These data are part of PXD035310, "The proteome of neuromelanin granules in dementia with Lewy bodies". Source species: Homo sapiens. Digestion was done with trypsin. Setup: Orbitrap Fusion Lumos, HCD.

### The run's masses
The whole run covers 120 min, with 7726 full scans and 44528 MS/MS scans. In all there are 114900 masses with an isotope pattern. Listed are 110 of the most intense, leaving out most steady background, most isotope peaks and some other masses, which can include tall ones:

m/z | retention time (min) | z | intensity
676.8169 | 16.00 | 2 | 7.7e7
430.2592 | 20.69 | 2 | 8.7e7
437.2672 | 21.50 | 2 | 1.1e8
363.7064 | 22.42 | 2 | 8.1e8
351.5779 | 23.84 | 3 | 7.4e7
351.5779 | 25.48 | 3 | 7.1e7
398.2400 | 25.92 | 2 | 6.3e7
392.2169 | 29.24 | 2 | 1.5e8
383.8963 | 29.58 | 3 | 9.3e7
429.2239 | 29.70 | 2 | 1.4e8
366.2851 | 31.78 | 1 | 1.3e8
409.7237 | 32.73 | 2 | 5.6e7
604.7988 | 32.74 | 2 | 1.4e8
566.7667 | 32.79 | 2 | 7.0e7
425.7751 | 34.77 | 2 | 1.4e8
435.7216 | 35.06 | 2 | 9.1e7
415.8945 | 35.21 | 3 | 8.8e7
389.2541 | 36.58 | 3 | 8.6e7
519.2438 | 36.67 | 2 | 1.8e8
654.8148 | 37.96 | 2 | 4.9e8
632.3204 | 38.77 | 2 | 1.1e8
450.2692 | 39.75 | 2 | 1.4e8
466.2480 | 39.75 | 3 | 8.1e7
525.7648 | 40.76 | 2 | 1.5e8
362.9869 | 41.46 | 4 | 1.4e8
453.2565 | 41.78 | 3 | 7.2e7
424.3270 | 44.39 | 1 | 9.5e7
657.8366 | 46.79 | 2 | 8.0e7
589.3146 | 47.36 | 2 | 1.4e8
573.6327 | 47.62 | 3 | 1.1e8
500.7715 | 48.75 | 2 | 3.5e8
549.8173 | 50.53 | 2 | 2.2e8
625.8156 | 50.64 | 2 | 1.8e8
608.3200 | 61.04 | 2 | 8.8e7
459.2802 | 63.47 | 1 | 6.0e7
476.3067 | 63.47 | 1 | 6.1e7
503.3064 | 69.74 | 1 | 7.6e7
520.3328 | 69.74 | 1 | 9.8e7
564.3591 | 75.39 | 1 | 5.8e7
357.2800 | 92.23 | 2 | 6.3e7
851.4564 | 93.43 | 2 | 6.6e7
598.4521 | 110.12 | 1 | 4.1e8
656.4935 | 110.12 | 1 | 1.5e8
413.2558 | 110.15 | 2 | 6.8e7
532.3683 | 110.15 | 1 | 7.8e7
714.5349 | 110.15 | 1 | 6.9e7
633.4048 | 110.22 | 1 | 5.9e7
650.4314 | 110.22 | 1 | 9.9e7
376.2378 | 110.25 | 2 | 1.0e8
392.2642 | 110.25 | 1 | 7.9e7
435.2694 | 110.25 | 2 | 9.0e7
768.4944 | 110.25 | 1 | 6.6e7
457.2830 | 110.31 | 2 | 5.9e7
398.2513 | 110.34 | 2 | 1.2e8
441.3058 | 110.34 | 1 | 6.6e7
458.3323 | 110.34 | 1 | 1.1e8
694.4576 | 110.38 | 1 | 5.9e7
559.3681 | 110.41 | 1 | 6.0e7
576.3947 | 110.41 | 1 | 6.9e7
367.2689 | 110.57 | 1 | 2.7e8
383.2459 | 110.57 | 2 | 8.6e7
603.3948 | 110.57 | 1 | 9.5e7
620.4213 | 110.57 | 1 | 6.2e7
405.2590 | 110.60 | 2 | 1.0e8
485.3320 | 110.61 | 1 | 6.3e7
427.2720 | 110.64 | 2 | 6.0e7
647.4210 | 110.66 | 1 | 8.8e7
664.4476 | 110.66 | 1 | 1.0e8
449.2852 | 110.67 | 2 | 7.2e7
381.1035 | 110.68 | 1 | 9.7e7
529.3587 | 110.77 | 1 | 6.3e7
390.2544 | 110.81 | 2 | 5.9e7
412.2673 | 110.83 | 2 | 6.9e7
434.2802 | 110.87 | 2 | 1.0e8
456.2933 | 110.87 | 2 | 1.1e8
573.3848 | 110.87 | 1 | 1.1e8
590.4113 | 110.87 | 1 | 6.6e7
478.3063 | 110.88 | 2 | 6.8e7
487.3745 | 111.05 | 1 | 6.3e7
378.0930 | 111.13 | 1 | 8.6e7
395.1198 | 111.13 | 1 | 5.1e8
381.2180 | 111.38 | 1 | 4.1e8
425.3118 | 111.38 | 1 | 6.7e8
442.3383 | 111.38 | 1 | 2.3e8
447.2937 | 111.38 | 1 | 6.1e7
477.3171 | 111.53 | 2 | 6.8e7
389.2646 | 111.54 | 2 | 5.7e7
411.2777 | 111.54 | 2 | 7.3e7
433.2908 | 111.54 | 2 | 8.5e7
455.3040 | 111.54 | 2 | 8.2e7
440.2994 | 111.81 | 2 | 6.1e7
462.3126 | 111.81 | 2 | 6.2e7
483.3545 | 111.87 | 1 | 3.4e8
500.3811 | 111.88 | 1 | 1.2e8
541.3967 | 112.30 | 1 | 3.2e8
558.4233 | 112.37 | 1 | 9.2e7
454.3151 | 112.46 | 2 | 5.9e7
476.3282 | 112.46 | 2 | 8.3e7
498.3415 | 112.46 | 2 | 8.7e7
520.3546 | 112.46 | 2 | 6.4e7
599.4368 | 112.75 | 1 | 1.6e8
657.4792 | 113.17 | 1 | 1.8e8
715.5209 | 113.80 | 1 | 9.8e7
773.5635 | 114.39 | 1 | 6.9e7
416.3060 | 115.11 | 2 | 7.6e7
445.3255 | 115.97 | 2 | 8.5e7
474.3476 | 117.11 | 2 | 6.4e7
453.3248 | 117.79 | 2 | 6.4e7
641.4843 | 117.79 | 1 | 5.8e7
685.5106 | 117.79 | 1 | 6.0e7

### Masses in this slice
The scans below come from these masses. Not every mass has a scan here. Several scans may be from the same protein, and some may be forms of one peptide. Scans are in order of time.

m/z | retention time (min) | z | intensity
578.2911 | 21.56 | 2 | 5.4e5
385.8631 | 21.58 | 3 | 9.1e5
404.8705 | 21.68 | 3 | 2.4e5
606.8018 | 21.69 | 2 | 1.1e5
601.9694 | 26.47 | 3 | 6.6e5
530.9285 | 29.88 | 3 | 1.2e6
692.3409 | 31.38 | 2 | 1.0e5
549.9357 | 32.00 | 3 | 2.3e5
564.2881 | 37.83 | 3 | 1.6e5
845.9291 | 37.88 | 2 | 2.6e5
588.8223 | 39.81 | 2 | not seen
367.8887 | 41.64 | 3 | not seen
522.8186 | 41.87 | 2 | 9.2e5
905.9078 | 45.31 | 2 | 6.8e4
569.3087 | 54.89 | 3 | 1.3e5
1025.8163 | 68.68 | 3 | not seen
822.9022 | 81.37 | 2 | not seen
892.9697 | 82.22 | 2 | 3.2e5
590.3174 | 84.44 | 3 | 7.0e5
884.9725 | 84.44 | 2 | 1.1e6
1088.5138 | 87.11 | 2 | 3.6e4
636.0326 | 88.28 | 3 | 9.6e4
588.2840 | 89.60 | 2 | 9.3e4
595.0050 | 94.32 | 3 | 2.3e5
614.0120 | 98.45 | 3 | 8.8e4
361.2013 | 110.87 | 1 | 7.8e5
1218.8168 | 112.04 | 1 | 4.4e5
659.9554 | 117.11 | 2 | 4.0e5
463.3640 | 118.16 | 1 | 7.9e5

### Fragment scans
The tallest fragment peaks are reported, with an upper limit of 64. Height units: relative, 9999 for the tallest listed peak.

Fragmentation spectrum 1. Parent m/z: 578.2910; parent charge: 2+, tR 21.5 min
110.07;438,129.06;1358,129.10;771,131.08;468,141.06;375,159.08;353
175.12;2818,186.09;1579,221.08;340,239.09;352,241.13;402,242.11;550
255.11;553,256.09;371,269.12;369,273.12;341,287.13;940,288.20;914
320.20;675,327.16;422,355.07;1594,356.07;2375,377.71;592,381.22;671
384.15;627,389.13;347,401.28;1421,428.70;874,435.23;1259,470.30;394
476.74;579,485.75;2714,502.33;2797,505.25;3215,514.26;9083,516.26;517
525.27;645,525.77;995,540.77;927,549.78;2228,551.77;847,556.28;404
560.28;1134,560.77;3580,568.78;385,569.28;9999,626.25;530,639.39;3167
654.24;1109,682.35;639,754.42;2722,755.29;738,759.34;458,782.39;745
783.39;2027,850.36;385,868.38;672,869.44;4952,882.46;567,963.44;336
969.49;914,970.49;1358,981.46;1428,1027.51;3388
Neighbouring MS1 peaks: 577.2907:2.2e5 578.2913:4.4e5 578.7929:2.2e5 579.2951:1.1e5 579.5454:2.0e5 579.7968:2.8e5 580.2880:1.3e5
Assignments: y1 at 175.12, y2 at 288.20, y3 at 401.28, y4 at 502.33, y5 at 639.39, y5++ at 320.20, y6 at 754.42, y6++ at 377.71, y7 at 869.44, y7++ at 435.23, y8 at 970.49, y8++ at 485.75, y9 at 1027.51, y9++ at 514.26, y10++ at 549.78, b2 at 129.06, b3 at 186.09, b4 at 287.13, b7 at 654.24, b8 at 755.29, b9 at 868.38, b10 at 981.46, y8-H2O++ at 476.74, y9-H2O++ at 505.25, y10-H2O++ at 540.77, b4-H2O at 269.12, b5-H2O at 384.15, b9-H2O at 850.36, b10-H2O at 963.44, a7 at 626.25, precursor-H2O++ at 569.28, int(GT-CO) at 131.08, int(GT-H2O) at 141.06, int(GT) at 159.08, int(GTDD) at 389.13, immonium H at 110.07
Possible sequences:
#1 GAGTDDHTLIR	very high, 99%
From: Annexin A5 (ANXA5, P08758)

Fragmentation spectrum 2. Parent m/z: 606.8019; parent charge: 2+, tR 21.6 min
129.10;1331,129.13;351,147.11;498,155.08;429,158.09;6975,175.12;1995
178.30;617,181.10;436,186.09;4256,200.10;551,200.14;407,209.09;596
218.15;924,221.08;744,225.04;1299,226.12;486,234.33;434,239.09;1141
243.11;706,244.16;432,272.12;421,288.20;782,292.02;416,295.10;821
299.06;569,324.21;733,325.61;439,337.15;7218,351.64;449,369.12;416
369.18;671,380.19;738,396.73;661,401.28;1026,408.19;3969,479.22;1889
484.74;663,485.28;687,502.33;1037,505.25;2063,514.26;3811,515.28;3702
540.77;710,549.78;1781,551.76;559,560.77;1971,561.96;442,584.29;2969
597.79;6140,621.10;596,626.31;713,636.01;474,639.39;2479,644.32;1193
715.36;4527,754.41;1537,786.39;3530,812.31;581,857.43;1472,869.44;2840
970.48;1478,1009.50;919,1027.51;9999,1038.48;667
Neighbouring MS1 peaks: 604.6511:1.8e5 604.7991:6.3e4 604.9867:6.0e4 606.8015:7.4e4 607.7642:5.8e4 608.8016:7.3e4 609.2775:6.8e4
Relative to scan 1, this peptide measures about 57.02 Da heavier. Shared peaks include that scan's y4, y5, y6, y7, y8, y9, y9++ and y10++. Shifted by that mass: that scan's b2 to 186.09, b3 to 243.11, b8 to 812.31, b10 to 1038.48.
Assignments: y1 at 175.12, y2 at 288.20, y3 at 401.28, y4 at 502.33, y5 at 639.39, y6 at 754.41, y7 at 869.44, y8 at 970.48, y9 at 1027.51, y9++ at 514.26, y10++ at 549.78, b2 at 186.09, b3 at 243.11, b8 at 812.31, b10 at 1038.48, y9-H2O at 1009.50, y9-H2O++ at 505.25, y10-H2O++ at 540.77, a2 at 158.09, precursor-H2O++ at 597.79
Possible sequences:
#1 (cam)-GAGTDDHTLIR	high, 85%
From: Annexin A5 (ANXA5, P08758)

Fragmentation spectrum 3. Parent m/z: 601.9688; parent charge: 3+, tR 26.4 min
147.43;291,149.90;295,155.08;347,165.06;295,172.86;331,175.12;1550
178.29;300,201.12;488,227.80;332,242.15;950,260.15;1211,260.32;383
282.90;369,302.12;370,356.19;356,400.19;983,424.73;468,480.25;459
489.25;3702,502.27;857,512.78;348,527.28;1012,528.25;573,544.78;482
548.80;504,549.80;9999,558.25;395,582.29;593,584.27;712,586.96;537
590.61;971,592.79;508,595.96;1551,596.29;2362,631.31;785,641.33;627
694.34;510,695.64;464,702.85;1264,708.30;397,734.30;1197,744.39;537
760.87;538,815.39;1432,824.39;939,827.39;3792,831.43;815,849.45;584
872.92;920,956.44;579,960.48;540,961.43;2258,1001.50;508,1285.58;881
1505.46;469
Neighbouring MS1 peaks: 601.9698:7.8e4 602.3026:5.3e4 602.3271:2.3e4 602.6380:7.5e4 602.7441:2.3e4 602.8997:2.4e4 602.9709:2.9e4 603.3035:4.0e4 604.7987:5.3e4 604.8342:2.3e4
Assignments: y1 at 175.12, y4++ at 260.15, y7++ at 424.73, y8++ at 489.25, y10++ at 582.29, y12++ at 702.85, y14++ at 824.39, b3 at 400.19, b4 at 528.25, b5 at 641.33, b7 at 827.39, b8 at 956.44, b14++ at 815.39, y4-NH3 at 502.27, y5-NH3 at 631.31, y6-NH3 at 744.39, y7-NH3 at 831.43, y8-H2O++ at 480.25, y12-NH3++ at 694.34, precursor-H2O+++ at 595.96, precursor-NH3+++ at 596.29, int(SL) at 201.12, int(QL) at 242.15
Possible sequences:
#1 RAD(cam)QLADESLESTRR	low, 50%
#2 (cam)-RADQLADESLESTRR	very low, 25%
From: Synaptosomal-associated protein 25 (SNAP25, P60880), if the peptide is right

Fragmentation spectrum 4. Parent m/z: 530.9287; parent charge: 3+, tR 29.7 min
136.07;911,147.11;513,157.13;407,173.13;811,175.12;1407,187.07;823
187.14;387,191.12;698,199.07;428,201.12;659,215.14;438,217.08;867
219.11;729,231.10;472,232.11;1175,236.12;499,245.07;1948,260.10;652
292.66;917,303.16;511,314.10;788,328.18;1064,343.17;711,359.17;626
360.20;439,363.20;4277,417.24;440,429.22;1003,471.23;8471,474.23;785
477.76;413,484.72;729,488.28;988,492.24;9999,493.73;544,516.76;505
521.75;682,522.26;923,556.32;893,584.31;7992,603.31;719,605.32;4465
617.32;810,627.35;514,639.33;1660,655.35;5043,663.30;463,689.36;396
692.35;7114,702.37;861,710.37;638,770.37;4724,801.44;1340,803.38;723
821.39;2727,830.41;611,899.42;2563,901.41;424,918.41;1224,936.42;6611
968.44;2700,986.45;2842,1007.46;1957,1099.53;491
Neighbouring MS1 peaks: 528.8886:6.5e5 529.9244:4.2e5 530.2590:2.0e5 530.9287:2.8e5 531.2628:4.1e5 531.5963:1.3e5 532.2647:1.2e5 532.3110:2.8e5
Assignments: y1 at 175.12, y3 at 363.20, y4 at 492.24, y5 at 605.32, y5++ at 303.16, y6 at 692.35, y7 at 821.39, y8 at 936.42, y9 at 1007.46, b3 at 343.17, b4 at 471.23, b4++ at 236.12, b5 at 584.31, b5++ at 292.66, b6 at 655.35, b6++ at 328.18, b7 at 770.37, b8 at 899.42, b9 at 986.45, b9++ at 493.73, b10 at 1099.53, y4-H2O at 474.23, y7-H2O at 803.38, y8-H2O at 918.41, b9-H2O at 968.44, b9-H2O++ at 484.72, a5 at 556.32, a6 at 627.35, int(SL-CO) at 173.13, int(AD) at 187.07, int(ES-H2O) at 199.07, int(SL) at 201.12, int(ES) at 217.08, int(DE) at 245.07
Possible sequences:
#1 RADQLADESLESTR	very high, 99%
From: Synaptosomal-associated protein 25 (SNAP25, P60880)

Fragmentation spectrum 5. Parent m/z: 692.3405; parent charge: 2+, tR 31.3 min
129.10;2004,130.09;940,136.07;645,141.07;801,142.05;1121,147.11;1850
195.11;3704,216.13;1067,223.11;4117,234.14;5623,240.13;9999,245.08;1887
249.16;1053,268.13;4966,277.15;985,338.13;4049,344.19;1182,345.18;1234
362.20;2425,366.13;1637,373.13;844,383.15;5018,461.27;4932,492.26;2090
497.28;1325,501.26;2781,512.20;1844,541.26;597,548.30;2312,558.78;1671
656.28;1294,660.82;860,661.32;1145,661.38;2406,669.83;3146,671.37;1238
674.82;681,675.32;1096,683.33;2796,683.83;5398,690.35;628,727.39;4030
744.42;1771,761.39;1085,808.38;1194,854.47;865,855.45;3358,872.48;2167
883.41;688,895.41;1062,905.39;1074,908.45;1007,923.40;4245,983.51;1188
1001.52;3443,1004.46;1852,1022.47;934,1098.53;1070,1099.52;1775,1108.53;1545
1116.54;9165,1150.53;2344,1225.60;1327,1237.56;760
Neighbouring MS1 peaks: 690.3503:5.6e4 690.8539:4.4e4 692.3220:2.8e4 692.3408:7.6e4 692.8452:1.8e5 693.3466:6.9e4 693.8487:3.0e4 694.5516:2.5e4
Assignments: none made
Possible sequences: no confident match

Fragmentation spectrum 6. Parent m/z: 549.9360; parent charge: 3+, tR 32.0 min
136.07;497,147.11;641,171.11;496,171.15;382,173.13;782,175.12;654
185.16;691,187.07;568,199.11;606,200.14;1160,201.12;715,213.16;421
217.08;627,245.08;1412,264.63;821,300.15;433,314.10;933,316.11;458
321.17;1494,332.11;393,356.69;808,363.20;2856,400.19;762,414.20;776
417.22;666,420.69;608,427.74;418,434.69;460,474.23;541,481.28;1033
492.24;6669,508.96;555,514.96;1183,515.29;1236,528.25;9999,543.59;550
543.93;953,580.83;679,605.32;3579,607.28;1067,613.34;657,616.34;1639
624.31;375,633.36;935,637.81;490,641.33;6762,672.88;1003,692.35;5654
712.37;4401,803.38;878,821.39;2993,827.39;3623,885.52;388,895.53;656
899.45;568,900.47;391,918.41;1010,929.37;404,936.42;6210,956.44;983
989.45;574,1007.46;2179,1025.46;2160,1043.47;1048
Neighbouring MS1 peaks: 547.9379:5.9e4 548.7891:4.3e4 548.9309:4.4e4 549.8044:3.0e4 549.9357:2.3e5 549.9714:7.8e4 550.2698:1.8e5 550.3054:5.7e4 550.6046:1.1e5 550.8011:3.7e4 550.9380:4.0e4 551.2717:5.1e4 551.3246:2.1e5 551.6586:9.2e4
Assignments: y1 at 175.12, y3 at 363.20, y4 at 492.24, y5 at 605.32, y6 at 692.35, y7 at 821.39, y8 at 936.42, y9 at 1007.46, b3 at 400.19, b4 at 528.25, b4++ at 264.63, b5 at 641.33, b5++ at 321.17, b6 at 712.37, b6++ at 356.69, b7 at 827.39, b7++ at 414.20, b8 at 956.44, b9 at 1043.47, y4-H2O at 474.23, y7-H2O at 803.38, y8-H2O at 918.41, y9-H2O at 989.45, b5-NH3 at 624.31, b9-H2O at 1025.46, a5 at 613.34, precursor-H2O+++ at 543.93, int(SL-CO) at 173.13, int(AD) at 187.07, int(SL) at 201.12, int(ES) at 217.08, int(DE) at 245.08, int(LAD) at 300.15, int(DES-H2O) at 314.10, int(ADE) at 316.11, int(DES) at 332.11
Possible sequences:
#1 (cam)-RADQLADESLESTR	low, 50%
#2 RAD(cam)QLADESLESTR	very low, 15%
From: Synaptosomal-associated protein 25 (SNAP25, P60880), if the peptide is right

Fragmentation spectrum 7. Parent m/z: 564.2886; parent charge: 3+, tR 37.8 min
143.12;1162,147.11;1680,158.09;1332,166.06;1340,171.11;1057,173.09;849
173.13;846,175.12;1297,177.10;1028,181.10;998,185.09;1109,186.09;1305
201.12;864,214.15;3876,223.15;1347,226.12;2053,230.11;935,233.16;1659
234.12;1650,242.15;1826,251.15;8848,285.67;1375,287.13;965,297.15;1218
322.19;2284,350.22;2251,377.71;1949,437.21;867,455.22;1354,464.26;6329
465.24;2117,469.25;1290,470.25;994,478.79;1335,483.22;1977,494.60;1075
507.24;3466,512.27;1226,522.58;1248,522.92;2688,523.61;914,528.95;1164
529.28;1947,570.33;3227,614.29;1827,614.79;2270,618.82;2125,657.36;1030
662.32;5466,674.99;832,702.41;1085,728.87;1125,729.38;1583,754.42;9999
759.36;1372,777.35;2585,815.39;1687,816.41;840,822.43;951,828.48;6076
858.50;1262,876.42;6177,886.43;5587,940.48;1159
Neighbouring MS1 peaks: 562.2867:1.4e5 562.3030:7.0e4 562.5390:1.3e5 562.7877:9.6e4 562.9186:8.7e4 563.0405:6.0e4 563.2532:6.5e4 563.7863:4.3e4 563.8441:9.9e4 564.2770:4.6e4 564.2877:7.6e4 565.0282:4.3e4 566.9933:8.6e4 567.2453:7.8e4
Assignments: y1 at 175.12, y6 at 570.33, y6++ at 285.67, y7 at 657.36, y8 at 754.42, y8++ at 377.71, y10 at 940.48, y13++ at 618.82, b2 at 186.09, b3 at 287.13, b5 at 455.22, b5-H2O at 437.21, b7-H2O at 662.32, a2 at 158.09, int(LGA) at 242.15, int(APQ) at 297.15, int(PAPQA) at 465.24, int(PQAGE) at 483.22
Possible sequences:
#1 (cam)-GATPAPQAGEPSPGLGAR	very low, 35%
From: Reticulon-1 (RTN1, Q16799), if the peptide is right

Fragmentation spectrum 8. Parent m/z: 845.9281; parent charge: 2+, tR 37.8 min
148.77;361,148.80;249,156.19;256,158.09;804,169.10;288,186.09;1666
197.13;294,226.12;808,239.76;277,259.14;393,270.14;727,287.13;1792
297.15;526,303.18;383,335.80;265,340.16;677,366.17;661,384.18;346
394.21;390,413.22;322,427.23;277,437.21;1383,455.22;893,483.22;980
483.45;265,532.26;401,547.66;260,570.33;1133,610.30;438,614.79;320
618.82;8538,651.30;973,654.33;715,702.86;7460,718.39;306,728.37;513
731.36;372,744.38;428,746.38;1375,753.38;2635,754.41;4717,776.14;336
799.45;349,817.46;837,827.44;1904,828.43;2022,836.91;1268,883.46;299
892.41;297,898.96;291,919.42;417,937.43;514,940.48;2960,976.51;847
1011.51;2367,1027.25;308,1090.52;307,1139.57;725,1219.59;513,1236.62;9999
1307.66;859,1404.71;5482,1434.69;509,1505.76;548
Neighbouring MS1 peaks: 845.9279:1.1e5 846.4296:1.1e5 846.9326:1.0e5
Assignments: y3 at 303.18, y6 at 570.33, y8 at 754.41, y9 at 883.46, y10 at 940.48, y11 at 1011.51, y12 at 1139.57, y13 at 1236.62, y13++ at 618.82, y14 at 1307.66, y14++ at 654.33, y15 at 1404.71, y15++ at 702.86, y16 at 1505.76, y16++ at 753.38, b2 at 186.09, b3 at 287.13, b4 at 384.18, b5 at 455.22, b10 at 937.43, y13-NH3 at 1219.59, y13-NH3++ at 610.30, y16-H2O++ at 744.38, b4-H2O at 366.17, b5-H2O at 437.21, b10-H2O at 919.42, a2 at 158.09, a3 at 259.14, a5 at 427.23, precursor-H2O++ at 836.91, int(PA) at 169.10, int(PQ) at 226.12, int(ATP) at 270.14, int(APQ) at 297.15, int(PAPQ) at 394.21, int(PQAGE) at 483.22
Possible sequences:
#1 (cam)-GATPAPQAGEPSPGLGAR	low, 60%
From: Reticulon-1 (RTN1, Q16799), if the peptide is right

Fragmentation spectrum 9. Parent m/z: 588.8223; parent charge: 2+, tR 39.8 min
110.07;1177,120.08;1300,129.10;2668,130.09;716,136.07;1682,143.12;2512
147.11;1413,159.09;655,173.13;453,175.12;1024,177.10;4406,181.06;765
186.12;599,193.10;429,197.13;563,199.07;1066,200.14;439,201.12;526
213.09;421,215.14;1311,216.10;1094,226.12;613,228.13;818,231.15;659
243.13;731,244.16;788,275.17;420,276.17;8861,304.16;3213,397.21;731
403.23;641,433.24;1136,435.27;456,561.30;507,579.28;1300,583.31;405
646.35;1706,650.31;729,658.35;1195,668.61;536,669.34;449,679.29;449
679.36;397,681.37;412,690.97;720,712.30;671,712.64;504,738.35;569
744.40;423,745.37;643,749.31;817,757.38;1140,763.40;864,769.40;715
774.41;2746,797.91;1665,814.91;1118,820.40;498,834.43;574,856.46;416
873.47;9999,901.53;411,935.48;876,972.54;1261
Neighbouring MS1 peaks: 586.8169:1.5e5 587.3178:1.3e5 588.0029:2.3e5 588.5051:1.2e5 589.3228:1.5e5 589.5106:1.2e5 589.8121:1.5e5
Assignments: y1 at 147.11, y2 at 275.17, y4 at 433.24, y6 at 646.35, y7 at 774.41, y8 at 873.47, y9 at 972.54, b2 at 304.16, b3 at 403.23, b6 at 744.40, y1-H2O at 129.10, y1-NH3 at 130.09, y7-NH3 at 757.38, a1 at 177.10, a2 at 276.17, int(VQ-CO) at 200.14, int(VQ) at 228.13, immonium F at 120.08
Possible sequences:
#1 (cam)-FVVQNVSAQK	moderate, 80%
From: Heat shock protein 105 kDa (HSPH1, Q92598), if the peptide is right

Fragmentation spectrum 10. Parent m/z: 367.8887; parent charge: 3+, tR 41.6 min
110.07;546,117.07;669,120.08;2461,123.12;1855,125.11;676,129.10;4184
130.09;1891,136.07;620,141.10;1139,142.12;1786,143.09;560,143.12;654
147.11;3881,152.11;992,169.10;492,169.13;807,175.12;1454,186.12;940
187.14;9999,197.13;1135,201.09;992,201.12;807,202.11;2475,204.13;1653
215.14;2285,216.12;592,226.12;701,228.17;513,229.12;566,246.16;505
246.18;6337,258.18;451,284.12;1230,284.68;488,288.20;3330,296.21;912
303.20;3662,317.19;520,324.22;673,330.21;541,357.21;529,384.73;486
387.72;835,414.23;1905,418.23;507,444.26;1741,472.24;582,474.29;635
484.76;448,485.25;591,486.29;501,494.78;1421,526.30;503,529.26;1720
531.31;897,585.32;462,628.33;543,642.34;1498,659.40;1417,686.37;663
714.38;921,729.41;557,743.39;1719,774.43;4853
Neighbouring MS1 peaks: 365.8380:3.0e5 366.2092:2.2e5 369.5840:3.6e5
Assignments: y1 at 147.11, y2 at 246.18, y3 at 418.23, y4 at 531.31, y5 at 659.40, y5++ at 330.21, y6 at 774.43, y6++ at 387.72, y7++ at 444.26, y8++ at 494.78, b2 at 215.14, y1-H2O at 129.10, y1-NH3 at 130.09, y2-H2O at 228.17, b2-H2O at 197.13, a2 at 187.14, int(LD-CO) at 201.12, int(LD) at 229.12, int(LDK) at 357.21, int(KLD(cam)) at 414.23, int(DKLD(cam)) at 529.26
Possible sequences:
#1 LTLDKLD(cam)VK	moderate, 65%
#2 LTLDK(cam)LDVK	very low, 5%
From: Phosphoglycerate kinase 1 (PGK1, P00558), if the peptide is right

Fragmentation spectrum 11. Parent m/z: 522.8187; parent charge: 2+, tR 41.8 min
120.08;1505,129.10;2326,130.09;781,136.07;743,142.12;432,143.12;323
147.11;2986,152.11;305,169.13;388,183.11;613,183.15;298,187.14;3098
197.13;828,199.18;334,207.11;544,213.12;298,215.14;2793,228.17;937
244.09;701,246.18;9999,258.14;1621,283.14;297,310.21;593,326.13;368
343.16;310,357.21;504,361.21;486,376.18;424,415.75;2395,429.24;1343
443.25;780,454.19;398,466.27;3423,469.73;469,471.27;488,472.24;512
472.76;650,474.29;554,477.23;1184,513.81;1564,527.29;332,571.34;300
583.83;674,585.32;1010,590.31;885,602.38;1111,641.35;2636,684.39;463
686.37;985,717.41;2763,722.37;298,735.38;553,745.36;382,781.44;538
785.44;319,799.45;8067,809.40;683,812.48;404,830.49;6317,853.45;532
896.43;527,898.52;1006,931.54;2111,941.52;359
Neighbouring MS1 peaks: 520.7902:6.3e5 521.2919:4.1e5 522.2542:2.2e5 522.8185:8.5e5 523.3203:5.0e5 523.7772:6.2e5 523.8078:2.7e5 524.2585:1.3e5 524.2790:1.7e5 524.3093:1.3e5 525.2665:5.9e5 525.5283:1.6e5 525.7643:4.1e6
Assignments: y1 at 147.11, y2 at 246.18, y3 at 361.21, y4 at 474.29, y5 at 602.38, y6 at 717.41, y7 at 830.49, y7++ at 415.75, y8 at 931.54, y8++ at 466.27, b2 at 215.14, b4 at 443.25, b5 at 571.34, b7 at 799.45, b8 at 898.52, y1-H2O at 129.10, y1-NH3 at 130.09, y2-H2O at 228.17, y7-H2O at 812.48, b2-H2O at 197.13, b3-H2O at 310.21, b7-H2O at 781.44, a2 at 187.14, precursor-H2O++ at 513.81, int(LDK) at 357.21, int(DKLD) at 472.24
Possible sequences:
#1 LTLDKLDVK	very high, 99%
From: Phosphoglycerate kinase 1 (PGK1, P00558)

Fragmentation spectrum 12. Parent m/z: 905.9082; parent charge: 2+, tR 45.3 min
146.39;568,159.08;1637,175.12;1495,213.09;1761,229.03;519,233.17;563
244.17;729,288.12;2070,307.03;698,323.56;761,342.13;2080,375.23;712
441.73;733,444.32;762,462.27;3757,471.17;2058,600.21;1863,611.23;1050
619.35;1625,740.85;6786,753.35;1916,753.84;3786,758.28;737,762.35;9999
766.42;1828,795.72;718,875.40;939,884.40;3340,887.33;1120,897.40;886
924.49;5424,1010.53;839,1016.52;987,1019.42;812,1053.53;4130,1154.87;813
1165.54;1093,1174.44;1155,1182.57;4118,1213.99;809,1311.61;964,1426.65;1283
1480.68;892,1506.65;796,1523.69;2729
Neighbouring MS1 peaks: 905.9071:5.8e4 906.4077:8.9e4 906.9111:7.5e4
Assignments: y1 at 175.12, y3 at 375.23, y4 at 462.27, y5 at 619.35, y6 at 766.42, y8 at 924.49, y9 at 1053.53, y10 at 1182.57, y11 at 1311.61, y13 at 1523.69, y13++ at 762.35, b2 at 159.08, b3 at 288.12, b7 at 758.28, b8 at 887.33, y10-NH3 at 1165.54, y13-H2O++ at 753.35, y13-NH3++ at 753.84, b6-H2O at 611.23, b11-H2O at 1174.44, int(PD) at 213.09, int(EPD) at 342.13, int(EPDE) at 471.17, int(PDEEE) at 600.21
Possible sequences:
#1 TGEPDEEEGTFR(cit)SSIR	high, 90%
From: Phospholemman (FXYD1, O00168)

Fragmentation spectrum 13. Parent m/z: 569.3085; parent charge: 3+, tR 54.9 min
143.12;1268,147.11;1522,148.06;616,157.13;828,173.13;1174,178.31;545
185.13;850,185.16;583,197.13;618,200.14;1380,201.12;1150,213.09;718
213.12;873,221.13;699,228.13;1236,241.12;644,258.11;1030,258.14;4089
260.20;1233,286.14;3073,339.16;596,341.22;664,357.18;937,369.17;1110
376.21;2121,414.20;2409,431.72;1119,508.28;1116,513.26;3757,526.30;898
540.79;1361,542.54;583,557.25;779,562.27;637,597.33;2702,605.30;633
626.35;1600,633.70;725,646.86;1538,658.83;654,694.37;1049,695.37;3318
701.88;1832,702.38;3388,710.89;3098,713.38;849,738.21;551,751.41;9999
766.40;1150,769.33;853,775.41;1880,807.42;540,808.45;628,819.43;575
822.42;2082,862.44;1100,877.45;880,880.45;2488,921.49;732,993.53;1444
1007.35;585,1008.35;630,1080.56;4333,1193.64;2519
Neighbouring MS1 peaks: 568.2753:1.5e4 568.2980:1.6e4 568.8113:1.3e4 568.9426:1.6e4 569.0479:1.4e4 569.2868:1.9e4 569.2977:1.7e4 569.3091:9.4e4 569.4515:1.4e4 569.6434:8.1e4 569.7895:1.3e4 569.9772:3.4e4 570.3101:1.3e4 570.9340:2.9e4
Assignments: y1 at 147.11, y2 at 260.20, y4 at 526.30, y6 at 751.41, y6++ at 376.21, y7 at 880.45, y8 at 993.53, y9 at 1080.56, y9++ at 540.79, y10 at 1193.64, y10++ at 597.33, y11++ at 646.86, y12++ at 710.89, y13++ at 775.41, b2 at 286.14, b3 at 414.20, b4 at 513.26, b5 at 626.35, b6 at 713.38, y7-H2O at 862.44, y7-H2O++ at 431.72, y12-H2O++ at 701.88, y12-NH3++ at 702.38, y13-H2O++ at 766.40, b6-H2O at 695.37, b7-H2O at 808.45, a2 at 258.14, int(LS-CO) at 173.13, int(QV-CO) at 200.14, int(LS) at 201.12, int(QV) at 228.13, int(EQ) at 258.11, int(EQV-H2O) at 339.16, int(QVL) at 341.22, int(EQV) at 357.18, int(PQHEL) at 605.30
Possible sequences:
#1 (cam)-VEQVLSLEPQHELK	high, 85%
From: Vesicle-associated membrane protein-associated protein B/C (VAPB, O95292)

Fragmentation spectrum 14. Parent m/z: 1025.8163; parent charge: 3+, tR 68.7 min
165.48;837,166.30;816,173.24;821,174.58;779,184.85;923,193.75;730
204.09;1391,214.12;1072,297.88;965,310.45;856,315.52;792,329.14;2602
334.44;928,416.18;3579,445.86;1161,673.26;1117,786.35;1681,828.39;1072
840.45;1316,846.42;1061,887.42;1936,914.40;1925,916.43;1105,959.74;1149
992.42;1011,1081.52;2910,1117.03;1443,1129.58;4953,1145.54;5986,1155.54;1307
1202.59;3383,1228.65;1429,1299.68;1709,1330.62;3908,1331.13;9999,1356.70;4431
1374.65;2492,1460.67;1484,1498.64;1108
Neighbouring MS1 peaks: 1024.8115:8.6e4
Assignments: y8 at 840.45, y11 at 1129.58, y12 at 1228.65, y13 at 1299.68, y14 at 1356.70, y22++ at 1081.52, y23++ at 1117.03, y24++ at 1145.54, y27++ at 1330.62, y28+++ at 916.43, b2 at 214.12, b3 at 329.14, b4 at 416.18, b6 at 673.26, b7 at 786.35, b9 at 914.40, y27++ iso1 at 1331.13
Possible sequences:
#1 (cam)-VGDSPC(cam)LGAGGYADNDIGAVSTTGHGESILK	low, 40%
From: Isoaspartyl peptidase/L-asparaginase (ASRGL1, Q7L266), if the peptide is right

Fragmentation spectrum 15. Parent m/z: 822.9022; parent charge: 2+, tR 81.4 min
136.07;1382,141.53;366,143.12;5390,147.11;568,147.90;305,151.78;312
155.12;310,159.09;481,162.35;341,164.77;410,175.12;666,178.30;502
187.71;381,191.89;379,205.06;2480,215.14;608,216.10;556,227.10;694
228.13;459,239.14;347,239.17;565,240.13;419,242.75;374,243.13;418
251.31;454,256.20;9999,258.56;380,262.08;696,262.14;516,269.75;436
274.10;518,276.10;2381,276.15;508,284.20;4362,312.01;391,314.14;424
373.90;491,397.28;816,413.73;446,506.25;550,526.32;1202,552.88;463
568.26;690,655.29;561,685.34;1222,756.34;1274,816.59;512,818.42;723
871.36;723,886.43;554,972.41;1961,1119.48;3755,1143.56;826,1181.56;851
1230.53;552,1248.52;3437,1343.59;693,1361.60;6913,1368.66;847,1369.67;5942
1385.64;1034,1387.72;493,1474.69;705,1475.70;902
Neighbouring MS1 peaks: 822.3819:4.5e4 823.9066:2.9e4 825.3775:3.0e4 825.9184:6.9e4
Assignments: y1 at 147.11, y2 at 276.15, y4 at 568.26, y5 at 655.29, y6 at 756.34, y7 at 871.36, y8 at 972.41, y9 at 1119.48, y10 at 1248.52, y11 at 1361.60, y12 at 1474.69, b2 at 284.20, b3 at 397.28, b4 at 526.32, y11-H2O at 1343.59, a1 at 143.12, a2 at 256.20, int(LE-CO) at 215.14, int(LE) at 243.13, immonium Y at 136.07, y12 iso1 at 1475.70
Possible sequences:
#1 (cam)-LLLEFTDTSYEEK	moderate, 80%
From: Glutathione S-transferase Mu 3 (GSTM3, P21266), if the peptide is right

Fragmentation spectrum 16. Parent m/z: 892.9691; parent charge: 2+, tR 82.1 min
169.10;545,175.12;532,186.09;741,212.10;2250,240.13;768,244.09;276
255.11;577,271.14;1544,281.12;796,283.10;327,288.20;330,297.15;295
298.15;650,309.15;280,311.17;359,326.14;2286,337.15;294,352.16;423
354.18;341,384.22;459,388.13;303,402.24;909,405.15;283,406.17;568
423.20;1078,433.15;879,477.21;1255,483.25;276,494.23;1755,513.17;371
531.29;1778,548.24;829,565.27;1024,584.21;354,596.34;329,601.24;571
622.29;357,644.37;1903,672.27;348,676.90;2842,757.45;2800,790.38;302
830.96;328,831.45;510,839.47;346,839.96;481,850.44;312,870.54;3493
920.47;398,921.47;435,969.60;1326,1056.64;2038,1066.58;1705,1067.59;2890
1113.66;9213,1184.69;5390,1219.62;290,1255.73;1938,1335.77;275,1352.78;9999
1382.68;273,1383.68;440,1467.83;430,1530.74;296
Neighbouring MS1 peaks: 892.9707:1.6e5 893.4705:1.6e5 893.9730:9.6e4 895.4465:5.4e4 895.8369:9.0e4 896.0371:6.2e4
Assignments: none made
Possible sequences: no confident match

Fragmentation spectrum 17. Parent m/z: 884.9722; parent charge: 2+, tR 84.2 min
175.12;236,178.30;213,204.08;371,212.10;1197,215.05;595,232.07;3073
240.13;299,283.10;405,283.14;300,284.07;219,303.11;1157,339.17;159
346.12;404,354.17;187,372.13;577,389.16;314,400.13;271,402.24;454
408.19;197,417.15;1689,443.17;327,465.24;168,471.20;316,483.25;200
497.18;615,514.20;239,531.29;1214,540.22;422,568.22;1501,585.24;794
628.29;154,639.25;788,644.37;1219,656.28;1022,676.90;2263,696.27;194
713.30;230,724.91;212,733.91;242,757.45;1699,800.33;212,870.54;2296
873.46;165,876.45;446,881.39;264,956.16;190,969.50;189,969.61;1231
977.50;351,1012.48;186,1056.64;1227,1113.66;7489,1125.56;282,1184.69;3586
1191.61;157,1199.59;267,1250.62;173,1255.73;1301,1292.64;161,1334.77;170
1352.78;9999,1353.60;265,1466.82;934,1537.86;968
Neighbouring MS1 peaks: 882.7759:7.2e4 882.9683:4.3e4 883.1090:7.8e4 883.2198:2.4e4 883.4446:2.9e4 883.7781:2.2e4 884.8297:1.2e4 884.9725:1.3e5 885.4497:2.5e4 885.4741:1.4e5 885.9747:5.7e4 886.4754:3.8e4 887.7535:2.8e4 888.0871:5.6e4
Assignments: y1 at 175.12, y3 at 402.24, y4 at 531.29, y5 at 644.37, y6 at 757.45, y7 at 870.54, y8 at 969.61, y9 at 1056.64, y10 at 1113.66, y11 at 1184.69, y12 at 1255.73, y13 at 1352.78, y13++ at 676.90, y14 at 1466.82, y14++ at 733.91, y15 at 1537.86, b2 at 232.07, b3 at 303.11, b4 at 417.15, b5 at 514.20, b6 at 585.24, b7 at 656.28, b8 at 713.30, b9 at 800.33, b11 at 1012.48, b12 at 1125.56, y13-H2O at 1334.77, y14-H2O++ at 724.91, b4-NH3 at 400.13, b5-NH3 at 497.18, b6-NH3 at 568.22, b7-NH3 at 639.25, b8-NH3 at 696.27, b10-H2O at 881.39, a2 at 204.08, a4 at 389.16, a7 at 628.29, precursor-NH3++ at 876.45, int(NP) at 212.10, int(PAA) at 240.13, int(ANP) at 283.14, int(C(cam)AN) at 346.12, int(ANPA) at 354.17, int(C(cam)ANP) at 443.17, int(PAAGSV) at 483.25
Possible sequences:
#1 AC(cam)ANPAAGSVILLENLR	very high, 99%
From: Phosphoglycerate kinase 1 (PGK1, P00558)

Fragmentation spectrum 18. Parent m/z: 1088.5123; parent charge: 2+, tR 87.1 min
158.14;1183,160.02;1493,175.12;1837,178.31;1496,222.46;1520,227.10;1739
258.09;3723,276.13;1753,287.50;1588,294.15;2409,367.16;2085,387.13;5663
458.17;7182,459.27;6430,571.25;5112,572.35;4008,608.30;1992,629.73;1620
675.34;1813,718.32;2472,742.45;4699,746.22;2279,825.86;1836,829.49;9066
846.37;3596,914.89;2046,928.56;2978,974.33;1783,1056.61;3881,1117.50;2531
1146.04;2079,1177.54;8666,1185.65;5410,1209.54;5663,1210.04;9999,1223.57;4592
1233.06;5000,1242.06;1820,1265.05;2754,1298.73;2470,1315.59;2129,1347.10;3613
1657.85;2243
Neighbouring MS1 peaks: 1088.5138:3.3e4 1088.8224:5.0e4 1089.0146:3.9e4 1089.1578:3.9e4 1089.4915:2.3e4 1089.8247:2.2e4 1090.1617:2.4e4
Assignments: y1 at 175.12, y4 at 459.27, y5 at 572.35, y7 at 742.45, y8 at 829.49, y9 at 928.56, y10 at 1056.61, y11 at 1185.65, y12 at 1298.73, b6-H2O at 746.22, b8-NH3 at 974.33
Possible sequences:
#1 ENEM(ox)DENLEQVSGIIGNLR	very high, 99%
From: Synaptosomal-associated protein 25 (SNAP25, P60880)

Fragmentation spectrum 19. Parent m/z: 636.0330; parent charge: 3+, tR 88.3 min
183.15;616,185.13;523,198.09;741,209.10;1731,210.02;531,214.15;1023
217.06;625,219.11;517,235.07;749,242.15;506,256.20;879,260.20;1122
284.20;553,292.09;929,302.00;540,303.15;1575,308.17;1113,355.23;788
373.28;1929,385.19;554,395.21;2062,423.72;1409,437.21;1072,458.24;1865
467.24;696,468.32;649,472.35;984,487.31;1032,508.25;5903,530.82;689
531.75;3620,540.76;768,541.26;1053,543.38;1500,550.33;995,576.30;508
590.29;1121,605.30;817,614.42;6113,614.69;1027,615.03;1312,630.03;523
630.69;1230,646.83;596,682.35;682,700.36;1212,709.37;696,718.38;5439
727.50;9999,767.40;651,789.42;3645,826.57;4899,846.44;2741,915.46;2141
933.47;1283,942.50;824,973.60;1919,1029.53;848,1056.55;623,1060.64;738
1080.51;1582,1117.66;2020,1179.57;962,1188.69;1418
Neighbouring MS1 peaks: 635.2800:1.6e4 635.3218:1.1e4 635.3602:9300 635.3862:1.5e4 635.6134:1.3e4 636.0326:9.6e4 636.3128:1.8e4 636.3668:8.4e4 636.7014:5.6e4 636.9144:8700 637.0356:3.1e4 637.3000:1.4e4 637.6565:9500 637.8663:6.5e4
Assignments: y2 at 260.20, y3 at 373.28, y4 at 472.35, y5 at 543.38, y6 at 614.42, y7 at 727.50, y8 at 826.57, y9 at 973.60, y9++ at 487.31, y10 at 1060.64, y10++ at 530.82, y11 at 1117.66, y12 at 1188.69, b2 at 209.10, b3 at 308.17, b4 at 437.21, b5 at 508.25, b6 at 605.30, b6++ at 303.15, b7 at 718.38, b8 at 789.42, b8++ at 395.21, b9 at 846.44, b9++ at 423.72, b10 at 933.47, b10++ at 467.24, b11 at 1080.51, b11++ at 540.76, b12 at 1179.57, b12++ at 590.29, b13++ at 646.83, b14++ at 682.35, b16++ at 767.40, y11-H2O++ at 550.33, b10-H2O at 915.46, b10-H2O++ at 458.24, b11-H2O++ at 531.75, precursor-CH4SO+++ at 614.69, precursor-H2O+++ at 630.03, int(IA) at 185.13, int(SM(ox)-H2O) at 217.06, int(SM(ox)) at 235.07, int(IAG) at 242.15, int(VLA) at 284.20, int(GSM(ox)) at 292.09, int(VLAA) at 355.23, precursor-CH4SO+++ iso1 at 615.03
Possible sequences:
#1 AHVEAPIAGSM(ox)VLAAVLLK	very high, 99%
From: NADH-ubiquinone oxidoreductase chain 4 (MT-ND4, P03905)

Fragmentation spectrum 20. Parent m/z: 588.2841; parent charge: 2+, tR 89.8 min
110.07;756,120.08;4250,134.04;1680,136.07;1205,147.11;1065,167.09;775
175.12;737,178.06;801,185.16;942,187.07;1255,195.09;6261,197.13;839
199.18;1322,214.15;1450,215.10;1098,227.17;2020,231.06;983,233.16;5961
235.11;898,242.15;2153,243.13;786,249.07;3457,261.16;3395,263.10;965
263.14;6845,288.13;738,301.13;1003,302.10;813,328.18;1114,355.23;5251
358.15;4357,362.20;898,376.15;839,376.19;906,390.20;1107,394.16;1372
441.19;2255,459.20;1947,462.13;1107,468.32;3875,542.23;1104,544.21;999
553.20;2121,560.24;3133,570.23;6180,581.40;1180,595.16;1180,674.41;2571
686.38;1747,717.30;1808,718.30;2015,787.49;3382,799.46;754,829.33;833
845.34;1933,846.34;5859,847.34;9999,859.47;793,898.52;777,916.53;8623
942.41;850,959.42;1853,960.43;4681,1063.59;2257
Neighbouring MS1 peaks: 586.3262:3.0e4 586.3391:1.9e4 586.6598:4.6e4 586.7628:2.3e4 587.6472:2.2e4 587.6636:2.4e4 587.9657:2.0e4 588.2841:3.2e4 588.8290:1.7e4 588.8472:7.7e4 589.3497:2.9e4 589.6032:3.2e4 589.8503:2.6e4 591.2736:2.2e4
Assignments: y1 at 134.04, y2 at 249.07, y5 at 595.16, b2 at 242.15, b3 at 355.23, b4 at 468.32, b5 at 581.40, y2-H2O at 231.06, a2 at 214.15
Possible sequences:
#1 (cam)-ALLLLC(cam)GEDD	low, 40%
From: Annexin A5 (ANXA5, P08758), if the peptide is right

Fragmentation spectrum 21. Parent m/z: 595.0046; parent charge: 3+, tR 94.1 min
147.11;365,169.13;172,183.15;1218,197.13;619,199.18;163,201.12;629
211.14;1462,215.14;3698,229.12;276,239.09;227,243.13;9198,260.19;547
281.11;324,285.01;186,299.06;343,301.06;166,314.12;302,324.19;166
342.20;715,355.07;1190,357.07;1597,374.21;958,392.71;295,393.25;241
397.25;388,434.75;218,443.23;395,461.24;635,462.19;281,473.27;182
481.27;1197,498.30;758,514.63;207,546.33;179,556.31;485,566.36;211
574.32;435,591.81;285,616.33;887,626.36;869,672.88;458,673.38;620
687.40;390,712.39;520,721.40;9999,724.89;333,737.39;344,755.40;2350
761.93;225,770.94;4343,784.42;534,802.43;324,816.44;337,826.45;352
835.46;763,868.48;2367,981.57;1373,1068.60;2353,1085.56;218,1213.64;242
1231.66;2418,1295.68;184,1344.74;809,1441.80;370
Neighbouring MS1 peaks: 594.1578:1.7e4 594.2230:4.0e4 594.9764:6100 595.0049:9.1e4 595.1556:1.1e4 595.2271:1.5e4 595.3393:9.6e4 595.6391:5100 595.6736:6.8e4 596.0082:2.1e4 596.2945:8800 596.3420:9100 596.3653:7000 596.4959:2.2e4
Assignments: y1 at 147.11, y2 at 260.19, y3 at 397.25, y4 at 498.30, y5 at 626.36, y6 at 755.40, y7 at 868.48, y7++ at 434.75, y8 at 981.57, y9 at 1068.60, y10 at 1231.66, y10++ at 616.33, y11 at 1344.74, y11++ at 672.88, y12 at 1441.80, y12++ at 721.40, y13++ at 770.94, y14++ at 835.46, b2 at 243.13, b3 at 342.20, b7 at 802.43, y4-NH3 at 481.27, y6-H2O at 737.39, y10-H2O at 1213.64, y12-H2O++ at 712.39, y13-H2O++ at 761.93, y14-H2O++ at 826.45, b3-H2O at 324.19, b7-H2O at 784.42, a2 at 215.14, int(VP-CO) at 169.13, int(PL-CO) at 183.15, int(VP) at 197.13, int(SL) at 201.12, int(PL) at 211.14, int(EV) at 229.12, int(PLY) at 374.21, int(PLYS) at 461.24, int(VPLY) at 473.27, int(PLYSL) at 574.32, int(PLYSLL) at 687.40, y11++ iso1 at 673.38
Possible sequences:
#1 IEVPLYSLLEQTHLK	very high, 99%
From: Heat shock protein 105 kDa (HSPH1, Q92598)

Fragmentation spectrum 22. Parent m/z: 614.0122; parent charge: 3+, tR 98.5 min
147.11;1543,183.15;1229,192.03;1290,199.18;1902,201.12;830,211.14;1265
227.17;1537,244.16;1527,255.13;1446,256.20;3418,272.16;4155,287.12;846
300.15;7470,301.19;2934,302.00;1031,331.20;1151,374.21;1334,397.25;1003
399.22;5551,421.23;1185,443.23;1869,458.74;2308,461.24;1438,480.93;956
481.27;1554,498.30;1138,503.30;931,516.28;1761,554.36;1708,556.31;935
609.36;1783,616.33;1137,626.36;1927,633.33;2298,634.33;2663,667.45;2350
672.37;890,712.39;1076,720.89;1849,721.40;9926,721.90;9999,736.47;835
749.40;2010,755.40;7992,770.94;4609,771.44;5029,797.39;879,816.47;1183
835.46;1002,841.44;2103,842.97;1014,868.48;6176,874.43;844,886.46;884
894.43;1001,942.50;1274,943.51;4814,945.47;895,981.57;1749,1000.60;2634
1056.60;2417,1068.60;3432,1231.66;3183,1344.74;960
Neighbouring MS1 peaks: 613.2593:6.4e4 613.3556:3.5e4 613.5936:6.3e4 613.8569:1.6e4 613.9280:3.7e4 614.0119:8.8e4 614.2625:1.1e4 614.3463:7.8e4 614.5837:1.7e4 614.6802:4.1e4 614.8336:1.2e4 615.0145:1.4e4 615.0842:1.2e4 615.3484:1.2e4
Compared with scan 21, this peptide measures about 57.02 Da heavier. Recurring here: that scan's y8, y9, y10, y10++, y11, y12++, y13++ and y14++. Moved by the same mass: that scan's b2 to 300.15, b3 to 399.22.
Assignments: y1 at 147.11, y3 at 397.25, y4 at 498.30, y5 at 626.36, y6 at 755.40, y7 at 868.48, y8 at 981.57, y9 at 1068.60, y10 at 1231.66, y10++ at 616.33, y11 at 1344.74, y12++ at 721.40, y13++ at 770.94, y14++ at 835.46, b2 at 300.15, b3 at 399.22, b5 at 609.36, y12-H2O++ at 712.39, b7-H2O at 841.44, a2 at 272.16, int(PL-CO) at 183.15, int(LL-CO) at 199.18, int(SL) at 201.12, int(PL) at 211.14, int(LL) at 227.17, int(PLY) at 374.21, int(PLYS) at 461.24, y12++ iso1 at 721.90, y13++ iso1 at 771.44
Possible sequences:
#1 (cam)-IEVPLYSLLEQTHLK	high, 85%
From: Heat shock protein 105 kDa (HSPH1, Q92598)

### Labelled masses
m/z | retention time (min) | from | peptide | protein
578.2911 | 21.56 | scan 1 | GAGTDDHTLIR | ANXA5
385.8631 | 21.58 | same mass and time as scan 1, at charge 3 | GAGTDDHTLIR | ANXA5
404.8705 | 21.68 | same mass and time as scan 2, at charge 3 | (cam)-GAGTDDHTLIR | ANXA5
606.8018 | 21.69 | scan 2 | (cam)-GAGTDDHTLIR | ANXA5
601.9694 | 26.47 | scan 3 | RAD(cam)QLADESLESTRR (only a guess) | SNAP25, if the peptide is right
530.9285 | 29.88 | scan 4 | RADQLADESLESTR | SNAP25
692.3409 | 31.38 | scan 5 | unknown | -
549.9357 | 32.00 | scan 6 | (cam)-RADQLADESLESTR (only a guess) | SNAP25, if the peptide is right
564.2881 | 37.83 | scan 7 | (cam)-GATPAPQAGEPSPGLGAR (only a guess) | RTN1, if the peptide is right
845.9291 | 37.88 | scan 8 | (cam)-GATPAPQAGEPSPGLGAR (uncertain) | RTN1, if the peptide is right
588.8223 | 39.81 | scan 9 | (cam)-FVVQNVSAQK (uncertain) | HSPH1, if the peptide is right
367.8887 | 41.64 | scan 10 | LTLDKLD(cam)VK (uncertain) | PGK1, if the peptide is right
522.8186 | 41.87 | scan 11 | LTLDKLDVK | PGK1
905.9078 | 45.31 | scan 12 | TGEPDEEEGTFR(cit)SSIR | FXYD1
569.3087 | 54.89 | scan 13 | (cam)-VEQVLSLEPQHELK | VAPB
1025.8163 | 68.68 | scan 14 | (cam)-VGDSPC(cam)LGAGGYADNDIGAVSTTGHGESILK (only a guess) | ASRGL1, if the peptide is right
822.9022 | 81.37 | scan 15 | (cam)-LLLEFTDTSYEEK (uncertain) | GSTM3, if the peptide is right
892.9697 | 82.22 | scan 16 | unknown | -
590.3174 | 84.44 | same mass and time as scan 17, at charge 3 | AC(cam)ANPAAGSVILLENLR | PGK1
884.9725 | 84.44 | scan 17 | AC(cam)ANPAAGSVILLENLR | PGK1
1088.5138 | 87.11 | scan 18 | ENEM(ox)DENLEQVSGIIGNLR | SNAP25
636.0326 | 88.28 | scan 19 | AHVEAPIAGSM(ox)VLAAVLLK | MT-ND4
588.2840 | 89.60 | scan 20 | (cam)-ALLLLC(cam)GEDD (only a guess) | ANXA5, if the peptide is right
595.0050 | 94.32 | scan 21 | IEVPLYSLLEQTHLK | HSPH1
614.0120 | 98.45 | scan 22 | (cam)-IEVPLYSLLEQTHLK | HSPH1
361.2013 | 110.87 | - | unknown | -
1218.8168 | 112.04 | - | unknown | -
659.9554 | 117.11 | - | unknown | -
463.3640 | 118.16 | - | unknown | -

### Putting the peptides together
- Scans 4 and 18: 2 peptides of Synaptosomal-associated protein 25 (SNAP25, P60880). These scans cover residues 17-30 and 143-161 of its 206 residues. Scans 3 and 6 may belong here too.
- Scans 11 and 17: 2 peptides of Phosphoglycerate kinase 1 (PGK1, P00558). These scans cover residues 7-15 and 107-123 of its 417 residues. Scan 10 may belong here too.